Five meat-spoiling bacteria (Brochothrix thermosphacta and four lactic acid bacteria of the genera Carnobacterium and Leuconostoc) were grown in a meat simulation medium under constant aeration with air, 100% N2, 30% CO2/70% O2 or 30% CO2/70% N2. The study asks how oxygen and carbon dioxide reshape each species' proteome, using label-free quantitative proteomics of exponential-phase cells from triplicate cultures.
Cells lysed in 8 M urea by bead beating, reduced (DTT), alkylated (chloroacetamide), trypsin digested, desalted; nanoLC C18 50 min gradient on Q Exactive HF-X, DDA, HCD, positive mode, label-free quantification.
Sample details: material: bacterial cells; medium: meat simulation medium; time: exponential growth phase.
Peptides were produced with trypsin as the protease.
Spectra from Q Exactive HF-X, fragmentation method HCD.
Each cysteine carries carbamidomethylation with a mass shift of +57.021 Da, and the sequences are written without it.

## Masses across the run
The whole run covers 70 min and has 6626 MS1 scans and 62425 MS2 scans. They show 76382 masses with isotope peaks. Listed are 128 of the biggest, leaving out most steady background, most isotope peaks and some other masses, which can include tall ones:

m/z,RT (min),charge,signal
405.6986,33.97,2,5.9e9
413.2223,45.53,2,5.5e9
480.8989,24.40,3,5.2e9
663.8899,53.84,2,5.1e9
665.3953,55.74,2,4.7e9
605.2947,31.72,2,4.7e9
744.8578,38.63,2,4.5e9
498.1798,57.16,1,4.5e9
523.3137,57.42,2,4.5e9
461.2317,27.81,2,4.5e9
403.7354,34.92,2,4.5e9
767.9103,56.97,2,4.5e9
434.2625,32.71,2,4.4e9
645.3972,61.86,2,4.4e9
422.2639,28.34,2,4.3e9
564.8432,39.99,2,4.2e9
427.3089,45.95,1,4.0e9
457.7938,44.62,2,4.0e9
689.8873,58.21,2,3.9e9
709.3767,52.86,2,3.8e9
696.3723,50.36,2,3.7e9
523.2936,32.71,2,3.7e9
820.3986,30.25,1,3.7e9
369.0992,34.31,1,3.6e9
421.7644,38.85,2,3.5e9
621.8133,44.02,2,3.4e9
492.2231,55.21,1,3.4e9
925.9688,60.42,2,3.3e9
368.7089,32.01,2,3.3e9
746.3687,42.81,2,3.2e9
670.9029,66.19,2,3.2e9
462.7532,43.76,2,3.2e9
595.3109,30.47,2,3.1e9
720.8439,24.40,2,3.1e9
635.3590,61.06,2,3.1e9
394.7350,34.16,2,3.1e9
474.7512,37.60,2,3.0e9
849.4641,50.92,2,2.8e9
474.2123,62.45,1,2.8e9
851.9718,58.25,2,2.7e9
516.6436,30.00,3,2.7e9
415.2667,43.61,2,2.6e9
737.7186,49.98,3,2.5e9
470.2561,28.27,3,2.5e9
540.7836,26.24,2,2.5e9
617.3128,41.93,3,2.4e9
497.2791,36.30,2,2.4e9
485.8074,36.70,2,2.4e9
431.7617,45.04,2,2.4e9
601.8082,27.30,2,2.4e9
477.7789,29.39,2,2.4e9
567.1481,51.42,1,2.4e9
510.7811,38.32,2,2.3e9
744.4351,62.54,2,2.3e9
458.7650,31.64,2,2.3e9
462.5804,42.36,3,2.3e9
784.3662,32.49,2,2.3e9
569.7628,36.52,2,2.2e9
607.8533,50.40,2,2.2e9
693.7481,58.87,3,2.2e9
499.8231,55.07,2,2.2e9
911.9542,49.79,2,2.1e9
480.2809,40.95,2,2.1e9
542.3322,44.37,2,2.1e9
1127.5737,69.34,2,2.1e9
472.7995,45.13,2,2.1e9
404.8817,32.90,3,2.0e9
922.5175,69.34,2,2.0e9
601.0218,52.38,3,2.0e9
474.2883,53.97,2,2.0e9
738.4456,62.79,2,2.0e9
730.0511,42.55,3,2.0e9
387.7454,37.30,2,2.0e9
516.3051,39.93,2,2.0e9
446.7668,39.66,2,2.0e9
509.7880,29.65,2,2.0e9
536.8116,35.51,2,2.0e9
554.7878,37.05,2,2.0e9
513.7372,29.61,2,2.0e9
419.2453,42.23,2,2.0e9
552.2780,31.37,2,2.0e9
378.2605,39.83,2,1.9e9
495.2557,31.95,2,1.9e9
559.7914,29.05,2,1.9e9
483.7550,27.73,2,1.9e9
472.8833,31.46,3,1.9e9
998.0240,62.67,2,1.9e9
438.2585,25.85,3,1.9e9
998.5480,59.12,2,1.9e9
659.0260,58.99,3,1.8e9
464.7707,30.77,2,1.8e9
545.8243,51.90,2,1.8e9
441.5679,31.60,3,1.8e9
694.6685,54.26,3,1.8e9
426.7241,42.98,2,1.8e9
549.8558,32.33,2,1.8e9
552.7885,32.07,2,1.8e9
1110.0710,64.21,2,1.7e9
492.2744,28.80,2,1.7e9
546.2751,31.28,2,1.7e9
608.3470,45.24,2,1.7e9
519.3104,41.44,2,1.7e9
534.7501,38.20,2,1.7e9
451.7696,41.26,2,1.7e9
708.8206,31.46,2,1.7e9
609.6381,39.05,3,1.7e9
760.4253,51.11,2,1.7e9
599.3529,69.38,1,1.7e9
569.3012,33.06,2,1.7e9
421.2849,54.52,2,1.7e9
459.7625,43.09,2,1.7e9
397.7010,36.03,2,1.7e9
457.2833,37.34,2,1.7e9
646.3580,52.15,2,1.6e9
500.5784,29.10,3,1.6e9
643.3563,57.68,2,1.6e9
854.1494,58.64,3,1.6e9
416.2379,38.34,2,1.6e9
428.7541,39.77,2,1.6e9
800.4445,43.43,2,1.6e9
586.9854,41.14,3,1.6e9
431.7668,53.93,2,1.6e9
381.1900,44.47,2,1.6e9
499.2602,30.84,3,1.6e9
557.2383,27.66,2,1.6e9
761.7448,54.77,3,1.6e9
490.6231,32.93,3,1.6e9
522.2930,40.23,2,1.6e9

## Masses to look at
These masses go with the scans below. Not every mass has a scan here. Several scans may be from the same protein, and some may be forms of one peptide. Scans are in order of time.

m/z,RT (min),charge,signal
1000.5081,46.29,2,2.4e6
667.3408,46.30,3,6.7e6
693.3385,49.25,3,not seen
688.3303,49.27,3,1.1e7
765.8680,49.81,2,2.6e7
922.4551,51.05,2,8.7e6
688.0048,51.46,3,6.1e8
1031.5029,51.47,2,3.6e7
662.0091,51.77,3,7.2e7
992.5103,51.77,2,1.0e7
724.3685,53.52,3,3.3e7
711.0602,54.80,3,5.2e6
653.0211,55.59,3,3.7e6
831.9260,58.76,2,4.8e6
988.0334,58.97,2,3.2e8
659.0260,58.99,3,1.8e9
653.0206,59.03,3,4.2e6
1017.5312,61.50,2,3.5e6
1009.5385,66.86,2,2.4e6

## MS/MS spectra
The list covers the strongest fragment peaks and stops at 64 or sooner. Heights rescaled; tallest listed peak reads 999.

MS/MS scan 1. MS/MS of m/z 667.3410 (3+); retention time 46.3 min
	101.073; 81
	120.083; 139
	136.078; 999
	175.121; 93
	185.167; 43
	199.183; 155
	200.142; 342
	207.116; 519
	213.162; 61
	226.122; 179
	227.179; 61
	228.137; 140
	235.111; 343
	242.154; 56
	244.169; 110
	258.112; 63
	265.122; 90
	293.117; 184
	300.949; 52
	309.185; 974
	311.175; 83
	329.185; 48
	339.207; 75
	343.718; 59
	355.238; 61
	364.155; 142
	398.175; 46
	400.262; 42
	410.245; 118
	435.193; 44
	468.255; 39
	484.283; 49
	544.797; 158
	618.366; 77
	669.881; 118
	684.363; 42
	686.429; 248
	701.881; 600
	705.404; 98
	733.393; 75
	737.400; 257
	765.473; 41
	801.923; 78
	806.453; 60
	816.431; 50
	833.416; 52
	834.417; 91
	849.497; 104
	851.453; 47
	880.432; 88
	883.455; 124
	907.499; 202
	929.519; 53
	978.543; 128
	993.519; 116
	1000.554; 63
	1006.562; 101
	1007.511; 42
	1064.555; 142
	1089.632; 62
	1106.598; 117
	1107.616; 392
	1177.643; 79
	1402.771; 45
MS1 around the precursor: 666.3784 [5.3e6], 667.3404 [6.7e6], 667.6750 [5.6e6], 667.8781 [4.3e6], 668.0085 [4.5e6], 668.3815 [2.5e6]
Top hit: YAYEAPQLALM[Oxidation]DSDLKR (prob. 0.99)
Protein: Formate acetyltransferase (pflB, A0AAW9KBM5)
Peaks accounted for: 136.078: Y immonium | 701.881: y_12++ | 207.116: a_2 | 235.111: b_2 | 200.142: y_3-NH3++ | 737.400: y_13++ | 293.117: int YE | 226.122: int PQ | 1064.555: y_9 | 364.155: int AYE | 883.455: y_15++ | 410.245: int APQL | 669.881: y_12-CH4SO++ | 993.519: y_8 | 705.404: y_13-CH4SO++ | 175.121: y_1 | 265.122: int YE-CO | 880.432: y_7 | 101.073: Q immonium | 1177.643: y_10 | 801.923: y_14++ | 618.366: y_5 | 733.393: y_6 | 339.207: int PQL | 1000.554: y_9-CH4SO | 242.154: int QL | 929.519: y_8-CH4SO | 816.431: y_7-CH4SO | 851.453: y_15-CH4SO++ | 398.175: b_3 | 435.193: int AYEA
Probable second peptide in the scan: LIQEYPTTVLR [z=2] - 227.179: b_2 | 355.238: b_3 | 484.283: b_4 | 686.429: y_6 | 849.497: y_7 | 978.543: y_8 | 1106.598: y_9

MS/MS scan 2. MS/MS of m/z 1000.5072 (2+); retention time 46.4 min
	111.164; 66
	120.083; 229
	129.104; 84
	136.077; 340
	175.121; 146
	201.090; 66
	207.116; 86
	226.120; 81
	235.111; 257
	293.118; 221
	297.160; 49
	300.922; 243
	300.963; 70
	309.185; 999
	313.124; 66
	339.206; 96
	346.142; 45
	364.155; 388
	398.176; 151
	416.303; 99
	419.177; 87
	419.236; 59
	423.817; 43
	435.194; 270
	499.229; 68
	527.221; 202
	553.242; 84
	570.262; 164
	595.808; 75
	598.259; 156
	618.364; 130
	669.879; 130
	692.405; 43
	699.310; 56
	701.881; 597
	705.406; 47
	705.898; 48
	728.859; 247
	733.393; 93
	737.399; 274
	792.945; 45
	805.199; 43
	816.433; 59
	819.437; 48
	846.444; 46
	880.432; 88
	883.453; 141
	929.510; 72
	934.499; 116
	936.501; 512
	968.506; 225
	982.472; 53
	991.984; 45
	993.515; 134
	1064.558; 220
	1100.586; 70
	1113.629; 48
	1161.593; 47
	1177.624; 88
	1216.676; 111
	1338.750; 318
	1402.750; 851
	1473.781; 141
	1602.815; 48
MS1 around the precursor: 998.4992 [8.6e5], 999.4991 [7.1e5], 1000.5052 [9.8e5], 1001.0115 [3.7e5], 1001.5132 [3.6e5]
Same neutral mass as scan 1, in a different charge state and at about the same time. Recurring here: scan 1's y_5, y_6, y_7, y_8, y_9, y_12++, y_13++ and y_15++.
Top hit: YAYEAPQLALM[Oxidation]DSDLKR (prob. 0.99)
Protein: Formate acetyltransferase (pflB, A0AAW9KBM5)
Peaks accounted for: 1402.750: y_12 | 701.881: y_12++ | 364.155: int AYE | 136.077: Y immonium | 1338.750: y_12-CH4SO | 737.399: y_13++ | 435.194: int AYEA | 235.111: b_2 | 968.506: precursor-CH4SO++ | 293.118: int YE | 1064.558: y_9 | 527.221: b_4 | 570.262: a_5 | 598.259: b_5 | 398.176: b_3 | 175.121: y_1 | 1473.781: y_13 | 883.453: y_15++ | 993.515: y_8 | 669.879: y_12-CH4SO++ | 618.364: y_5 | 416.303: y_3 | 339.206: int PQL | 733.393: y_6 | 880.432: y_7 | 207.116: a_2 | 226.120: int PQ | 929.510: y_8-CH4SO | 201.090: int EA | 816.433: y_7-CH4SO | 297.160: int APQ | 991.984: precursor-NH3++ | 346.142: int AYE-H2O

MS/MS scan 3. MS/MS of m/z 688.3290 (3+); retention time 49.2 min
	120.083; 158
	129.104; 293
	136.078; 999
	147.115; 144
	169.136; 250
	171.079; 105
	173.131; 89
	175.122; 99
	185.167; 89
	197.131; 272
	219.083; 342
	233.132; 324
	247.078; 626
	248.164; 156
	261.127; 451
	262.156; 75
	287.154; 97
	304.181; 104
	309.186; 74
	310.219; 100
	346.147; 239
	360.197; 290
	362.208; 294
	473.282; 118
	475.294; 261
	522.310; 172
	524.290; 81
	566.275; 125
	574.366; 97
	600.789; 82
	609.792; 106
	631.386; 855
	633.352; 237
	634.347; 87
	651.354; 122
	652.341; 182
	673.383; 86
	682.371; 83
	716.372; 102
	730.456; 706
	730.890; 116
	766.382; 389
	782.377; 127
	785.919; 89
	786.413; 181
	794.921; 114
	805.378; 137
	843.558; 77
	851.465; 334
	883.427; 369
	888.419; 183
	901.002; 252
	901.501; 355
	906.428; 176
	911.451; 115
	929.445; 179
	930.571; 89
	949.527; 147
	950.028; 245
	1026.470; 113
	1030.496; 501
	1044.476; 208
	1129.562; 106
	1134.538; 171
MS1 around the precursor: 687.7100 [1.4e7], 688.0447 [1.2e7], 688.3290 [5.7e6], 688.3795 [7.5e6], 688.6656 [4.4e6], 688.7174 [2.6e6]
Top hit: FRPMTGDTLDYN[Deamidated]EFISR (prob. 0.98)
Protein: Formate acetyltransferase (pflB, A0AAW9KBM5)
Peaks accounted for: 136.078: Y immonium | 766.382: y_6 | 1044.476: y_8 | 888.419: b_8-H2O | 929.445: y_7 | 906.428: b_8 | 522.310: y_4 | 1134.538: b_10 | 120.083: F immonium | 805.378: b_7 | 651.354: y_5 | 1026.470: y_8-H2O | 304.181: b_2 | 175.122: y_1 | 287.154: b_2-NH3 | 262.156: y_2

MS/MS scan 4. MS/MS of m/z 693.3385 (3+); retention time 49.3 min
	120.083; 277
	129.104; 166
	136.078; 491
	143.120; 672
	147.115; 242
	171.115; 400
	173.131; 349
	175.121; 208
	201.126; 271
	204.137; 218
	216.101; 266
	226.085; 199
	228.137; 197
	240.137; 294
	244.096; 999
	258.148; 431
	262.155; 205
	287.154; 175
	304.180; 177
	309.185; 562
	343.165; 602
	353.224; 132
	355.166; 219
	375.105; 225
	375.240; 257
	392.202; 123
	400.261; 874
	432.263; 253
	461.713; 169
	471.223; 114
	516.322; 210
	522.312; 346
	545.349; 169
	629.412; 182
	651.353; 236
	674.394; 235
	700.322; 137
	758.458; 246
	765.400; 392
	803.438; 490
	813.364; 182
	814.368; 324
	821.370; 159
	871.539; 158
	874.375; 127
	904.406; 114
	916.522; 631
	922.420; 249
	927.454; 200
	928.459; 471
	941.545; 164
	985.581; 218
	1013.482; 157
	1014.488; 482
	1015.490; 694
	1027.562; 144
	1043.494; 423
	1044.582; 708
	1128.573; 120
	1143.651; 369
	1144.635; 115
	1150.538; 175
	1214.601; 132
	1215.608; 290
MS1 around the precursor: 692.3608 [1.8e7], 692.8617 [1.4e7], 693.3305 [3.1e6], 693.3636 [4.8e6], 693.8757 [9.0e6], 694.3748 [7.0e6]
Relative to scan 3, this peptide measures about 15.03 Da heavier. Shared peaks include that scan's b_2, y_1, y_2, y_4 and y_5.
Top hit: FRPM[Oxidation]TGDTLDYNEFISR (prob. 0.99)
Protein: Formate acetyltransferase (pflB, A0AAW9KBM5)
Peaks accounted for: 136.078: Y immonium | 928.459: y_7 | 1043.494: y_8 | 765.400: y_6 | 522.312: y_4 | 120.083: F immonium | 375.240: y_3 | 922.420: b_8 | 651.353: y_5 | 175.121: y_1 | 262.155: y_2 | 304.180: b_2 | 1150.538: b_10 | 287.154: b_2-NH3 | 461.713: b_8++ | 821.370: b_7 | 904.406: b_8-H2O
Probable second peptide in the scan: GISLSLNSGYNMK [z=2] - 147.115: y_1 | 171.115: b_2 | 258.148: b_3 | 392.202: y_3 | 813.364: y_7 | 1013.482: y_9

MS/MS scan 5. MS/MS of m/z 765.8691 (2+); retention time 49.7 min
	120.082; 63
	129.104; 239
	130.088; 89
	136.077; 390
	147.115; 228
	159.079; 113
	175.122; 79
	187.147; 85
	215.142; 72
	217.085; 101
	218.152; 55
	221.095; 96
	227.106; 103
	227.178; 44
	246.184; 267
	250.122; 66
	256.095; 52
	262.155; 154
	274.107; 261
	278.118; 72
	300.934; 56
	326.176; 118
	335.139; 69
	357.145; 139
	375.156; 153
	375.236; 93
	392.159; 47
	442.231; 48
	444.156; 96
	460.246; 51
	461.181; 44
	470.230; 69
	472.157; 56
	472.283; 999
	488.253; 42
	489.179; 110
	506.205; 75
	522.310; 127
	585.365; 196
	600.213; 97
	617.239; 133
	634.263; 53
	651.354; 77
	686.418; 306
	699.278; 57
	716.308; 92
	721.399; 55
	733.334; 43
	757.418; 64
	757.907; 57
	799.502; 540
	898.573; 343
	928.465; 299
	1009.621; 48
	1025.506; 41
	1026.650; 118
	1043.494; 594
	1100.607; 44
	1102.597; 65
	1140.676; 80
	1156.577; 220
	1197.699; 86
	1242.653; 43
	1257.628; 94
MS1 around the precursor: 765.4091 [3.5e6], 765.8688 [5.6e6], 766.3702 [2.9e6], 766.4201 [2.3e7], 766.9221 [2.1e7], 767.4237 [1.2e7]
Against scan 3, this peptide measures about 532.24 Da lighter. Recurring here: scan 3's y_1, y_2, y_4 and y_5.
Top hit: TGDTLDYNEFISR (prob. 0.99)
Protein: Formate acetyltransferase (pflB, A0AAW9KBM5)
Peaks accounted for: 1043.494: y_8 | 136.077: Y immonium | 928.465: y_7 | 274.107: b_3 | 1156.577: y_9 | 262.155: y_2 | 375.156: b_4 | 357.145: b_4-H2O | 522.310: y_4 | 159.079: b_2 | 1257.628: y_10 | 375.236: y_3 | 175.122: y_1 | 651.354: y_5 | 470.230: b_5-H2O | 120.082: F immonium | 256.095: b_3-H2O

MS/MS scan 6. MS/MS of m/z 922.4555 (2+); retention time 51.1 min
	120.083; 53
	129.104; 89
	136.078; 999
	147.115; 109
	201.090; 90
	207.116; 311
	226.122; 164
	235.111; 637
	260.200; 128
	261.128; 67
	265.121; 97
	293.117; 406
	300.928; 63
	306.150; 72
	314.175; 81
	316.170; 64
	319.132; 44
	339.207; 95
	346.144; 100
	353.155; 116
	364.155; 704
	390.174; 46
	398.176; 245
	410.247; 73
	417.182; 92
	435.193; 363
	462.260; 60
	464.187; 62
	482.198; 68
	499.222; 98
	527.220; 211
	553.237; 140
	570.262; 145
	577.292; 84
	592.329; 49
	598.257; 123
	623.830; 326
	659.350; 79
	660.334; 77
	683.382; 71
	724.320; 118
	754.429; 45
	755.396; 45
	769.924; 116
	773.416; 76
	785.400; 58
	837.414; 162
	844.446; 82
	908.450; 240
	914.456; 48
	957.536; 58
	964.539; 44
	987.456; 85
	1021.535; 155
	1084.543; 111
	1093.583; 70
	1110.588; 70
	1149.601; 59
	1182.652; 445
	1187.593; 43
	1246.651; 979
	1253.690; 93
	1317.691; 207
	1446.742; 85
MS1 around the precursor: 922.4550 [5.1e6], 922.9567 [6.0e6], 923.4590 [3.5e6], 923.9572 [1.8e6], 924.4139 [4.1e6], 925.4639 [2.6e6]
Relative to scan 2, this peptide measures about 156.10 Da lighter. The peaks in common include scan 2's b_2, b_3, b_4 and b_5. Moved by the same mass: scan 2's y_3 to 260.200 (y_2 here), y_5 to 462.260 (y_4 here), y_6 to 577.292 (y_5 here), y_8 to 837.414 (y_7 here), y_9 to 908.450 (y_8 here).
Top hit: YAYEAPQLALM[Oxidation]DSDLK (prob. 0.99)
Protein: Formate acetyltransferase (pflB, A0AAW9KBM5)
Peaks accounted for: 136.078: Y immonium | 1246.651: y_11 | 364.155: int AYE | 235.111: b_2 | 1182.652: y_11-CH4SO | 293.117: int YE | 435.193: int AYEA | 623.830: y_11++ | 207.116: a_2 | 398.176: b_3 | 908.450: y_8 | 527.220: b_4 | 1317.691: y_12 | 226.122: int PQ | 837.414: y_7 | 1021.535: y_9 | 570.262: a_5 | 260.200: y_2 | 598.257: b_5 | 147.115: y_1 | 346.144: int AYE-H2O | 499.222: a_4 | 265.121: int YE-CO | 339.207: int PQL | 1253.690: y_12-CH4SO | 201.090: int EA | 129.104: y_1-H2O | 1446.742: y_13 | 577.292: y_5 | 659.350: y_12++ | 773.416: y_7-CH4SO | 410.247: int APQL | 261.128: int LM[Oxidation] | 462.260: y_4 | 1149.601: y_10 | 957.536: y_9-CH4SO

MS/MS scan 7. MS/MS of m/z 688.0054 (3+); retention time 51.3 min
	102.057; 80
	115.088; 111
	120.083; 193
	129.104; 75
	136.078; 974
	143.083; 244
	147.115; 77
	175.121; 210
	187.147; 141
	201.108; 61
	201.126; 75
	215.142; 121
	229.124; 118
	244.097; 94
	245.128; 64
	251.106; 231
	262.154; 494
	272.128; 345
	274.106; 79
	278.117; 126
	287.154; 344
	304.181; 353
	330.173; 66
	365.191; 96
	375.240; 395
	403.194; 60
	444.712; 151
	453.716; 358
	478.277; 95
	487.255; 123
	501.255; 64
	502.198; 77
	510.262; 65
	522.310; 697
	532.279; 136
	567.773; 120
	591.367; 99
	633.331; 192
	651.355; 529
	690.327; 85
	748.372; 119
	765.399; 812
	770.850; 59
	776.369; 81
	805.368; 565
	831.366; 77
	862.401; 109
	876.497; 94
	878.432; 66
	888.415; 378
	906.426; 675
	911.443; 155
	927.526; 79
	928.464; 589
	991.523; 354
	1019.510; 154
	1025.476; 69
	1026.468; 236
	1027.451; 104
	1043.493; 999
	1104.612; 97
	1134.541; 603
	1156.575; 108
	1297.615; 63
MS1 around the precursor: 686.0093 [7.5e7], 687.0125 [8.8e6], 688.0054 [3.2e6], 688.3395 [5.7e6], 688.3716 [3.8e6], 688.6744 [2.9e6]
Compared with scan 3, the neutral mass is about 0.97 Da lighter. Shared peaks include scan 3's b_2, b_8, b_10, y_1, y_2, y_4 and y_5. Moved by the same mass: that scan's y_6 to 765.399, y_7 to 928.464, y_8 to 1043.493.
Top hit: FRPMTGDTLDYNEFISR (prob. 0.99)
Protein: Formate acetyltransferase (pflB, A0AAW9KBM5)
Peaks accounted for: 1043.493: y_8 | 136.078: Y immonium | 765.399: y_6 | 522.310: y_4 | 906.426: b_8 | 1134.541: b_10 | 928.464: y_7 | 651.355: y_5 | 262.154: y_2 | 375.240: y_3 | 888.415: b_8-H2O | 453.716: b_8++ | 304.181: b_2 | 287.154: b_2-NH3 | 1026.468: y_8-NH3 | 175.121: y_1 | 120.083: F immonium | 633.331: b_5 | 911.443: y_7-NH3 | 1019.510: b_9 | 444.712: b_8-H2O++ | 187.147: int TL-CO | 532.279: b_4 | 278.117: int YN | 215.142: int TL | 567.773: b_10++ | 748.372: y_6-NH3 | 1156.575: y_9 | 244.097: int NE | 102.057: E immonium | 274.106: int TGD | 201.126: int IS | 1025.476: y_8-H2O | 330.173: int DTL | 878.432: a_8 | 510.262: b_9++ | 501.255: b_9-H2O++ | 245.128: y_2-NH3 | 1297.615: b_11 | 403.194: b_7++ | 770.850: b_13++
Probable second peptide in the scan: AAEIDADVILM[Oxidation]AK [z=2] - 143.083: b_2 | 147.115: y_1 | 272.128: b_3 | 365.191: y_3 | 478.277: y_4 | 876.497: y_8 | 991.523: y_9 | 1104.612: y_10

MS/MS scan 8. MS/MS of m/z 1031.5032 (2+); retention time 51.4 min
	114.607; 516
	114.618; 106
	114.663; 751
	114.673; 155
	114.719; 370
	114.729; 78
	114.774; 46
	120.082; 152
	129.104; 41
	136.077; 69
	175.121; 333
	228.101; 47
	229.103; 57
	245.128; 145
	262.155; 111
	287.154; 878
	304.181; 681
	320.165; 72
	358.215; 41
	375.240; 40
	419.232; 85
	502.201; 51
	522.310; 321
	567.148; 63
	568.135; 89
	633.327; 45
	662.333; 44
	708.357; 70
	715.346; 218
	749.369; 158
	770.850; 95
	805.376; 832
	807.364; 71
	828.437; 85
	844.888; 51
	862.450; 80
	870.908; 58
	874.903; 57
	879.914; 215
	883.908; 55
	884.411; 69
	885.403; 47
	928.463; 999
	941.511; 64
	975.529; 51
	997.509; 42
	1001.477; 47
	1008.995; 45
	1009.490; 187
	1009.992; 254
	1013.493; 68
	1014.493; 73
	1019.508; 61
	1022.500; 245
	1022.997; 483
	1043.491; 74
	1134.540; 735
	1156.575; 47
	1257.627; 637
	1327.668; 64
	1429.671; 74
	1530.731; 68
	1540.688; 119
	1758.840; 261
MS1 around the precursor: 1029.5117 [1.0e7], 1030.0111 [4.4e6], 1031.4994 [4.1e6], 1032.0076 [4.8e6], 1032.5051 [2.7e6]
Same neutral mass as scan 7, at another charge and at about the same time. Shared peaks include scan 7's b_13++, y_1, y_2, y_3, y_4, y_7, y_8 and y_9.
Top hit: FRPMTGDTLDYNEFISR (prob. 0.99)
Protein: Formate acetyltransferase (pflB, A0AAW9KBM5)
Peaks accounted for: 928.463: y_7 | 287.154: b_2-NH3 | 805.376: b_7 | 1134.540: b_10 | 304.181: b_2 | 1257.627: y_10 | 1022.997: precursor-NH3++ | 175.121: y_1 | 522.310: y_4 | 1758.840: y_15 | 1022.500: precursor-H2O++ | 715.346: y_12++ | 879.914: y_15++ | 120.082: F immonium | 245.128: y_2-NH3 | 1540.688: b_13 | 262.155: y_2 | 770.850: b_13++ | 1043.491: y_8 | 1429.671: y_12 | 136.077: Y immonium | 1530.731: y_13 | 1019.508: b_9 | 870.908: y_15-H2O++ | 229.103: int PM | 502.201: int PMTGD | 1156.575: y_9 | 633.327: b_5 | 358.215: y_3-NH3 | 375.240: y_3

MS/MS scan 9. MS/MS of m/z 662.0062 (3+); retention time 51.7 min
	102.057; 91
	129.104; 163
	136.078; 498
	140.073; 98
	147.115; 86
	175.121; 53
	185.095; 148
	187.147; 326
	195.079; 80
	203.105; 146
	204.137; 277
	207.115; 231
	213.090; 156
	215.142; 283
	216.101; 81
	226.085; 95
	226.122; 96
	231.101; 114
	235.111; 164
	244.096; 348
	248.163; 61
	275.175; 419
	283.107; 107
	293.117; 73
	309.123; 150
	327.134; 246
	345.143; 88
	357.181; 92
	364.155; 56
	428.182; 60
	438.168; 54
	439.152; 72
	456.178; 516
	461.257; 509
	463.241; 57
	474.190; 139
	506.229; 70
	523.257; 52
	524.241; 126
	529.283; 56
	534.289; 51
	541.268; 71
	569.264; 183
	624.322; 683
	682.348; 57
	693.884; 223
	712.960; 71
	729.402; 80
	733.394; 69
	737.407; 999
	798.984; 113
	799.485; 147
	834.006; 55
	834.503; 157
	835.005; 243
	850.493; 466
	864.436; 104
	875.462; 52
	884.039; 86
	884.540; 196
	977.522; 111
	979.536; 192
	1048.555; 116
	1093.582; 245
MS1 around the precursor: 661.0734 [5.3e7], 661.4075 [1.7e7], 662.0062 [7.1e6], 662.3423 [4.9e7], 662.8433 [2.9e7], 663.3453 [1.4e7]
Relative to scan 2, the neutral mass is about 16.00 Da lighter. Shared peaks include that scan's b_2, y_1 and y_6. Moved by the same mass, divided by the ion's charge: scan 2's y_7 to 864.436, y_8 to 977.522, y_9 to 1048.555, y_12++ to 693.884, y_13++ to 729.402.
Top hit: YAYEAPQLALMDSDLKR (prob. 0.99)
Protein: Formate acetyltransferase (pflB, A0AAW9KBM5)
Peaks accounted for: 136.078: Y immonium | 207.115: a_2 | 693.884: y_12++ | 235.111: b_2 | 1048.555: y_9 | 977.522: y_8 | 864.436: y_7 | 102.057: E immonium | 729.402: y_13++ | 733.394: y_6 | 175.121: y_1 | 875.462: y_15++
Probable second peptide in the scan: ETNEILYWAGK [z=2] - 147.115: y_1 | 204.137: y_2 | 231.101: b_2 | 275.175: y_3 | 345.143: b_3 | 461.257: y_4 | 474.190: b_4 | 624.322: y_5 | 737.407: y_6 | 850.493: y_7 | 979.536: y_8 | 1093.582: y_9

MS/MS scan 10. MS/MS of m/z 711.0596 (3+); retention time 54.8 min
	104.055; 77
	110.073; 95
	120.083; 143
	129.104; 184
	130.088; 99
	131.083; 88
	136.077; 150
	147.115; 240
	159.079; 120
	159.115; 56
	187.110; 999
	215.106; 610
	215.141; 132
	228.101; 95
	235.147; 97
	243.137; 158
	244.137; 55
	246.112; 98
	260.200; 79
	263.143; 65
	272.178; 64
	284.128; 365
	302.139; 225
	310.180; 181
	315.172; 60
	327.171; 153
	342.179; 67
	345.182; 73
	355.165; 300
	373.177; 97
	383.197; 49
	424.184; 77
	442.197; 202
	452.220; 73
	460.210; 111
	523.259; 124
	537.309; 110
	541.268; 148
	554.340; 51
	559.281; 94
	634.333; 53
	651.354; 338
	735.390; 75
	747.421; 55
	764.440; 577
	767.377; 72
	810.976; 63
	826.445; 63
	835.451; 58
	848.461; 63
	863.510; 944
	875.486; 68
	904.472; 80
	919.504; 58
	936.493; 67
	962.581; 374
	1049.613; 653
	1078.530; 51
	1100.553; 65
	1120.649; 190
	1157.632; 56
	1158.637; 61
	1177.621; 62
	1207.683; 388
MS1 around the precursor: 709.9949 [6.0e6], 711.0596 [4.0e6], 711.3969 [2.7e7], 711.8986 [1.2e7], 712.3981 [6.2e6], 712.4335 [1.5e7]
Top hit: RTFATGIAGISHAADSLMAIK (prob. 0.90)
Protein: Formate acetyltransferase (pflB, A0AAW9KBM5)
Peaks accounted for: 147.115: y_1 | 129.104: y_1-H2O | 120.083: F immonium | 130.088: y_1-NH3 | 110.073: H immonium | 260.200: y_2 | 104.055: M immonium | 735.390: b_15++ | 875.486: b_9 | 936.493: b_19++ | 848.461: y_8 | 826.445: b_17-H2O++ | 919.504: y_9 | 835.451: b_17++ | 747.421: b_7 | 634.333: b_6
Probable second peptide in the scan: DVSASVVLNNLYK [z=2] - 215.106: b_2 | 302.139: b_3 | 310.180: y_2 | 373.177: b_4 | 460.210: b_5 | 537.309: y_4 | 559.281: b_6 | 651.354: y_5 | 764.440: y_6 | 863.510: y_7 | 962.581: y_8 | 1049.613: y_9 | 1120.649: y_10 | 1207.683: y_11

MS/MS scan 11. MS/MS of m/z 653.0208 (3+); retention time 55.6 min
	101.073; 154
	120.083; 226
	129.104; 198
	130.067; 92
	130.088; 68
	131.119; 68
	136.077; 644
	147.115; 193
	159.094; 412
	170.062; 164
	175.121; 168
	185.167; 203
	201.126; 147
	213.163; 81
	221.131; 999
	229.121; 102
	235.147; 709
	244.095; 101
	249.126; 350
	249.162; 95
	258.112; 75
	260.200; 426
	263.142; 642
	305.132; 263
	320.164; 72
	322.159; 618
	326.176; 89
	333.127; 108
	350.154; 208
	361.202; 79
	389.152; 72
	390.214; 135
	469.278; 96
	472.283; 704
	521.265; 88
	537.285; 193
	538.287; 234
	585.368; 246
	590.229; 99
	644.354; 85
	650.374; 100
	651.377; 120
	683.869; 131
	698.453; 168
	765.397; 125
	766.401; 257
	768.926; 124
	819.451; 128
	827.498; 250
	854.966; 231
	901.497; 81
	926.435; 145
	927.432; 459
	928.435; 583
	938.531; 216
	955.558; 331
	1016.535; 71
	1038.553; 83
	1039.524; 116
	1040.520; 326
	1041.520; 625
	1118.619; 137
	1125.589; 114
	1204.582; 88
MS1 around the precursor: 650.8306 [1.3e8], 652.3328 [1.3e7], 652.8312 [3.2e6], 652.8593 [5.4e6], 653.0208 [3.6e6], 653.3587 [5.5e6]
Top hit: TFATGIAGISHAAD[Dehydrated]SLMAIK (prob. 0.25) / TFATGIAGISHAADS[Dehydrated]LMAIK (prob. 0.15) / something else (prob. 0.60)
Protein: Formate acetyltransferase (pflB, A0AAW9KBM5), if the peptide is right
Peaks accounted for (top candidate): 221.131: a_2 | 260.200: y_2 | 249.126: b_2 | 854.966: y_18++ | 120.083: F immonium | 129.104: y_1-H2O | 147.115: y_1 | 683.869: y_14++ | 819.451: y_17++ | 768.926: y_16++ | 1125.589: y_11 | 644.354: b_7-H2O | 1038.553: y_10 | 901.497: y_9 | 320.164: b_3 | 130.088: y_1-NH3

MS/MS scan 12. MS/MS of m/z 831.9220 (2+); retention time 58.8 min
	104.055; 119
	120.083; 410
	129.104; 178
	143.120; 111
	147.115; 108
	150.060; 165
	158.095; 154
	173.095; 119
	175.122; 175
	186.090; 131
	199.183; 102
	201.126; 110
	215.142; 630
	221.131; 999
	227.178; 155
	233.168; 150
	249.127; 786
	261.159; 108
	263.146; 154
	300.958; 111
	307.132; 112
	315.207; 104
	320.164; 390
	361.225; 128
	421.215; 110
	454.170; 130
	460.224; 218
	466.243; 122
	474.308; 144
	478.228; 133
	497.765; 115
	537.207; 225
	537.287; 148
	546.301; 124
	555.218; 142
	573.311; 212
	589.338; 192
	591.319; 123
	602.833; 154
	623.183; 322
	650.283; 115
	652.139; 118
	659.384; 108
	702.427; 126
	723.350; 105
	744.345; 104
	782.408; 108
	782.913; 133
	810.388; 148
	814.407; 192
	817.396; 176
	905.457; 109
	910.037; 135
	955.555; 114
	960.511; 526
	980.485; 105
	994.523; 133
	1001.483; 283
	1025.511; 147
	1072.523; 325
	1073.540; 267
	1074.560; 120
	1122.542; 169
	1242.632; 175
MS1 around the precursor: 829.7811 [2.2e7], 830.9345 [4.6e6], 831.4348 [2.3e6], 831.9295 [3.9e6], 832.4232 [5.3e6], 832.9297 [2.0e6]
Top hit: TFATGIAGISHAADSLM (prob. 0.99)
Protein: Formate acetyltransferase (pflB, A0AAW9KBM5)
Peaks accounted for: 221.131: a_2 | 249.127: b_2 | 120.083: F immonium | 320.164: b_3 | 1072.523: y_11 | 1001.483: y_10 | 460.224: b_5-H2O | 573.311: b_6-H2O | 1242.632: y_13 | 150.060: y_1 | 263.146: y_2 | 591.319: b_6 | 104.055: M immonium | 421.215: b_4 | 744.345: y_7

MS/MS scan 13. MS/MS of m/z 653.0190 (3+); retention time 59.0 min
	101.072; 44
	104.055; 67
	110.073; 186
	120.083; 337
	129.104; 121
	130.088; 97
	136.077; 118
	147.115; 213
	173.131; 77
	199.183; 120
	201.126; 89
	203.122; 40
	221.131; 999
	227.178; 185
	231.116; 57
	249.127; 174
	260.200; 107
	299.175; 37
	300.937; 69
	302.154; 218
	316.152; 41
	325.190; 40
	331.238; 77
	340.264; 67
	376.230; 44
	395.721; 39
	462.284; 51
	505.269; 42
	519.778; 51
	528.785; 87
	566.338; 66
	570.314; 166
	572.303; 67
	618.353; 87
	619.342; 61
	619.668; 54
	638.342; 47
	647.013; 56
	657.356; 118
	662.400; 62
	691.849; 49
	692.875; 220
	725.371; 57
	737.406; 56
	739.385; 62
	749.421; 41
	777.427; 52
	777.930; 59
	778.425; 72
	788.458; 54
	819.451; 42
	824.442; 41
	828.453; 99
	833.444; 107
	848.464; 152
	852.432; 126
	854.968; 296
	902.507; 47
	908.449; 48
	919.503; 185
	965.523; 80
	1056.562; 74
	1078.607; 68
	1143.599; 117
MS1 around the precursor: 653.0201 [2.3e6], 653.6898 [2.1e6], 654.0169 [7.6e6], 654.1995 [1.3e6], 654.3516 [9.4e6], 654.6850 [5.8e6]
Compared with scan 10, this peptide measures about 174.12 Da lighter. Recurring here: that scan's y_1, y_2, y_8 and y_9.
Top hit: TFAT[Dehydrated]GIAGISHAADSLMAIK (prob. 0.80) / something else (prob. 0.20)
Protein: Formate acetyltransferase (pflB, A0AAW9KBM5), if the peptide is right
Peaks accounted for: 221.131: a_2 | 120.083: F immonium | 854.968: y_18++ | 692.875: y_14++ | 302.154: b_3-H2O | 147.115: y_1 | 110.073: H immonium | 919.503: y_9 | 249.127: b_2 | 570.314: y_18+++ | 848.464: y_8 | 129.104: y_1-H2O | 657.356: y_13++ | 1143.599: y_11 | 260.200: y_2 | 130.088: y_1-NH3 | 201.126: int IS | 528.785: y_10++ | 173.131: int IS-CO | 331.238: y_3 | 1056.562: y_10 | 778.425: y_16++ isotope | 572.303: y_11++ | 104.055: M immonium | 739.385: b_16-H2O++ | 662.400: y_6 | 777.930: y_16++ | 231.116: b_2-H2O | 647.013: precursor-H2O+++ | 777.427: y_7 | 519.778: b_11++ | 462.284: y_4 | 691.849: b_15++ | 819.451: y_17++ | 749.421: y_15++ | 316.152: int DSL | 325.190: int AT[Dehydrated]GI | 299.175: int GIAG

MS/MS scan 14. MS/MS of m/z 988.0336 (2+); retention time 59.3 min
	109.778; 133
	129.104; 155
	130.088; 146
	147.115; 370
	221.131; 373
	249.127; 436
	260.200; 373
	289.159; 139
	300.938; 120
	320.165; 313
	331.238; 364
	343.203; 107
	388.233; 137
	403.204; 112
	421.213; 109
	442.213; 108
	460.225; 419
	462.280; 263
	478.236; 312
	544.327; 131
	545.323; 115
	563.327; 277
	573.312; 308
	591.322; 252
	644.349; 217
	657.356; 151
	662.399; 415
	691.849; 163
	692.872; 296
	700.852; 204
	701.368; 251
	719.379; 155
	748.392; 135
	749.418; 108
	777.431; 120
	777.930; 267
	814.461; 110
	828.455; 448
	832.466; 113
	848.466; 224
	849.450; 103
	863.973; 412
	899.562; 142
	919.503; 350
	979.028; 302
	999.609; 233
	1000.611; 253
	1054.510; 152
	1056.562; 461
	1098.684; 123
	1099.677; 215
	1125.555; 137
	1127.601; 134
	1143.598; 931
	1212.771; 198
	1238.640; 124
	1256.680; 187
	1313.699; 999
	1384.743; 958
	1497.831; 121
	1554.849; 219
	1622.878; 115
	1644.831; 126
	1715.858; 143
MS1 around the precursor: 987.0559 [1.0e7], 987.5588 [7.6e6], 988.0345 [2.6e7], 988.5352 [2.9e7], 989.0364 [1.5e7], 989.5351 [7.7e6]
Against scan 10, the neutral mass is about 156.10 Da lighter. Recurring here: scan 10's y_1, y_2 and y_8. Shifted by that mass: scan 10's b_6 to 478.236 (b_5 here), b_7 to 591.322 (b_6 here), b_9 to 719.379 (b_8 here).
Top hit: TFATGIAGISHAADSLMAIK (prob. 0.99)
Protein: Formate acetyltransferase (pflB, A0AAW9KBM5)
Peaks accounted for: 1313.699: y_13 | 1384.743: y_14 | 1143.598: y_11 | 1056.562: b_11 | 828.455: y_17++ | 249.127: b_2 | 460.225: b_5-H2O | 662.399: y_6 | 863.973: y_18++ | 260.200: y_2 | 221.131: a_2 | 147.115: y_1 | 331.238: y_3 | 919.503: b_10 | 320.165: b_3 | 478.236: b_5 | 573.312: b_6-H2O | 979.028: precursor-H2O++ | 692.872: y_14++ | 563.327: a_6 | 777.930: y_16++ | 462.280: y_4 | 591.322: b_6 | 701.368: b_8-H2O | 848.466: y_8 | 1554.849: y_16 | 644.349: b_7-H2O | 700.852: b_15++ | 1256.680: y_12 | 691.849: b_15-H2O++ | 129.104: y_1-H2O | 719.379: b_8 | 657.356: y_13++ | 130.088: y_1-NH3 | 1715.858: b_18 | 748.392: b_16-H2O++ | 1127.601: b_12 | 1644.831: b_17 | 1497.831: y_15 | 777.431: y_7 | 832.466: b_9 | 403.204: b_4-H2O | 814.461: b_9-H2O | 421.213: b_4 | 749.418: y_15++ | 343.203: int ATGI
Probable second peptide in the scan: NNM[Oxidation]ANSLLVTGAILGVNVR [z=2] - 388.233: y_3 | 544.327: y_5 | 999.609: y_10 | 1098.684: y_11

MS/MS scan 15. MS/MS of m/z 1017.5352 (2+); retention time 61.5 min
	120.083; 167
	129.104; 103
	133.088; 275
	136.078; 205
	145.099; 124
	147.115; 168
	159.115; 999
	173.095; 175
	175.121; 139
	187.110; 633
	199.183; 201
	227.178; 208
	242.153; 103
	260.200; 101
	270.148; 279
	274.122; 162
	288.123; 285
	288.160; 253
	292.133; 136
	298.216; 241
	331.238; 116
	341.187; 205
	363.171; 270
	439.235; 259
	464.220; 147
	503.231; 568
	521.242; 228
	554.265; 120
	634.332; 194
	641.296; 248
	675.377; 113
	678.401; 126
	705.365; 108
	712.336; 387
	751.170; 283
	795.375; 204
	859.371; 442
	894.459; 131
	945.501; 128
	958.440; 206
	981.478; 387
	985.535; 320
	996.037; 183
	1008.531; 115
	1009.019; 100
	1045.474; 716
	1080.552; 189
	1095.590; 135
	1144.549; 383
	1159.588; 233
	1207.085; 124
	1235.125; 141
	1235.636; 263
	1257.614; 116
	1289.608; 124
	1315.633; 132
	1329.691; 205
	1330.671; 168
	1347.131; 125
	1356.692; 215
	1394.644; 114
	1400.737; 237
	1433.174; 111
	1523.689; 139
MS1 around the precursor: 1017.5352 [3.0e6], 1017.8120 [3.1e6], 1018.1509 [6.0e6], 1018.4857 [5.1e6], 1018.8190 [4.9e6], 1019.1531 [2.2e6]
Compared with scan 14, this peptide measures about 59.00 Da heavier. The peaks in common include scan 14's y_1, y_2 and y_3.
Top hit: [Carbamyl]-TFATGIAGISHAADSLM[Oxidation]AIK (prob. 0.90)
Protein: Formate acetyltransferase (pflB, A0AAW9KBM5)
Peaks accounted for: 503.231: b_5-H2O | 985.535: precursor-CH4SO++ | 363.171: b_3 | 1400.737: y_14 | 1159.588: y_11 | 521.242: b_5 | 1329.691: y_13 | 634.332: b_6 | 147.115: y_1 | 120.083: F immonium | 274.122: b_2-H2O | 464.220: b_4 | 292.133: b_2 | 1095.590: y_11-CH4SO | 945.501: y_19++ | 678.401: y_6 | 331.238: y_3 | 1008.531: precursor-H2O++ | 705.365: b_7 | 129.104: y_1-H2O | 242.153: int GIA | 260.200: y_2 | 1009.019: precursor-NH3++

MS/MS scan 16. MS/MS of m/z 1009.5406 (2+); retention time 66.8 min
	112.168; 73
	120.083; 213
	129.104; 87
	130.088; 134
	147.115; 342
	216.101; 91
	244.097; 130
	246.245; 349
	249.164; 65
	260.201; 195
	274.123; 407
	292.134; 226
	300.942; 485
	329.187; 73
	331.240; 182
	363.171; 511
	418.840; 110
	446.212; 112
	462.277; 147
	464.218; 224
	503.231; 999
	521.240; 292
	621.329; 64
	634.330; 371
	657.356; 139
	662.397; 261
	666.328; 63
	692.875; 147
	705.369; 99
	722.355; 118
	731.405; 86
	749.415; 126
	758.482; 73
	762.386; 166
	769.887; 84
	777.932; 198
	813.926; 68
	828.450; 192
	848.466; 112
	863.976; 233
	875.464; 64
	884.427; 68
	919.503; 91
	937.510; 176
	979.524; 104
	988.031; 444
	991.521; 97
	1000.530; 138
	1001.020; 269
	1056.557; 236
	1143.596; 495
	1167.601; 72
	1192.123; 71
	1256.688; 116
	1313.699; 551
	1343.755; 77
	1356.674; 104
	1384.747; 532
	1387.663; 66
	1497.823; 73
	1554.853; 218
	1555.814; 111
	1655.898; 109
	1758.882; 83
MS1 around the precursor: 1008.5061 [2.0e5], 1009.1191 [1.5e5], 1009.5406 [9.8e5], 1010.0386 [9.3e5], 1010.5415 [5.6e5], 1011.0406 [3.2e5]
Against scan 15, this peptide measures about 15.99 Da lighter. The peaks in common include scan 15's b_3, b_4, b_5, b_6, b_7, y_1, y_2 and y_3. Moved by the same mass, divided by the ion's charge: that scan's y_6 to 662.397, y_11 to 1143.596, y_13 to 1313.699, y_14 to 1384.747, y_19++ to 937.510.
Top hit: [Carbamyl]-TFATGIAGISHAADSLMAIK (prob. 0.90)
Protein: Formate acetyltransferase (pflB, A0AAW9KBM5)
Peaks accounted for: 503.231: b_5-H2O | 1313.699: y_13 | 1384.747: y_14 | 363.171: b_3 | 1143.596: y_11 | 274.123: b_2-H2O | 634.330: b_6 | 147.115: y_1 | 521.240: b_5 | 1001.020: precursor-NH3++ | 662.397: y_6 | 1056.557: y_10 | 863.976: y_18++ | 292.134: b_2 | 464.218: b_4 | 1554.853: y_16 | 120.083: F immonium | 777.932: y_16++ | 260.201: y_2 | 828.450: y_17++ | 331.240: y_3 | 937.510: y_19++ | 762.386: b_8 | 462.277: y_4 | 692.875: y_14++ | 657.356: y_13++ | 1000.530: precursor-H2O++ | 130.088: y_1-NH3 | 749.415: y_15++ | 722.355: b_15++ | 1256.688: y_12 | 446.212: b_4-H2O | 848.466: y_8 | 1655.898: y_17 | 1356.674: b_14 | 705.369: b_7 | 919.503: y_9 | 129.104: y_1-H2O | 769.887: b_16-H2O++ | 1758.882: b_18 | 329.187: int AGIS | 1497.823: y_15 | 621.329: b_13++ | 875.464: b_9

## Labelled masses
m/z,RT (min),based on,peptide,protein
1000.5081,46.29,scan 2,YAYEAPQLALM[Oxidation]DSDLKR,pflB
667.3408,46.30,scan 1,YAYEAPQLALM[Oxidation]DSDLKR,pflB
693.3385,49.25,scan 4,FRPM[Oxidation]TGDTLDYNEFISR,pflB
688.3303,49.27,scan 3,FRPMTGDTLDYN[Deamidated]EFISR,pflB
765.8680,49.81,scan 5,TGDTLDYNEFISR,pflB
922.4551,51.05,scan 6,YAYEAPQLALM[Oxidation]DSDLK,pflB
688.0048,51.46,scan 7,FRPMTGDTLDYNEFISR,pflB
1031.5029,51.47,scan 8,FRPMTGDTLDYNEFISR,pflB
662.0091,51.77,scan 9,YAYEAPQLALMDSDLKR,pflB
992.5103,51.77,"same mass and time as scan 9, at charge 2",YAYEAPQLALMDSDLKR,pflB
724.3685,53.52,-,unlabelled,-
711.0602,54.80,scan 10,RTFATGIAGISHAADSLMAIK,pflB
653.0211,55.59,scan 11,TFATGIAGISHAAD[Dehydrated]SLMAIK (only a guess),"pflB, if the peptide is right"
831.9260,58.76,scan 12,TFATGIAGISHAADSLM,pflB
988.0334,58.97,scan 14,TFATGIAGISHAADSLMAIK,pflB
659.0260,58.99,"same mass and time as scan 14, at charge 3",TFATGIAGISHAADSLMAIK,pflB
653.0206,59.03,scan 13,TFAT[Dehydrated]GIAGISHAADSLMAIK (uncertain),"pflB, if the peptide is right"
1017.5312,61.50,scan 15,[Carbamyl]-TFATGIAGISHAADSLM[Oxidation]AIK,pflB
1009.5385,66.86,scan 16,[Carbamyl]-TFATGIAGISHAADSLMAIK,pflB

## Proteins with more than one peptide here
- Scans 1, 2, 3, 4, 5, 6, 7, 8, 9, 10, 12, 14, 15 and 16: 7 peptides of Formate acetyltransferase (pflB, A0AAW9KBM5). These scans cover residues 451-467 and 493-529 of its 748 residues. Scans 11 and 13 may belong here too.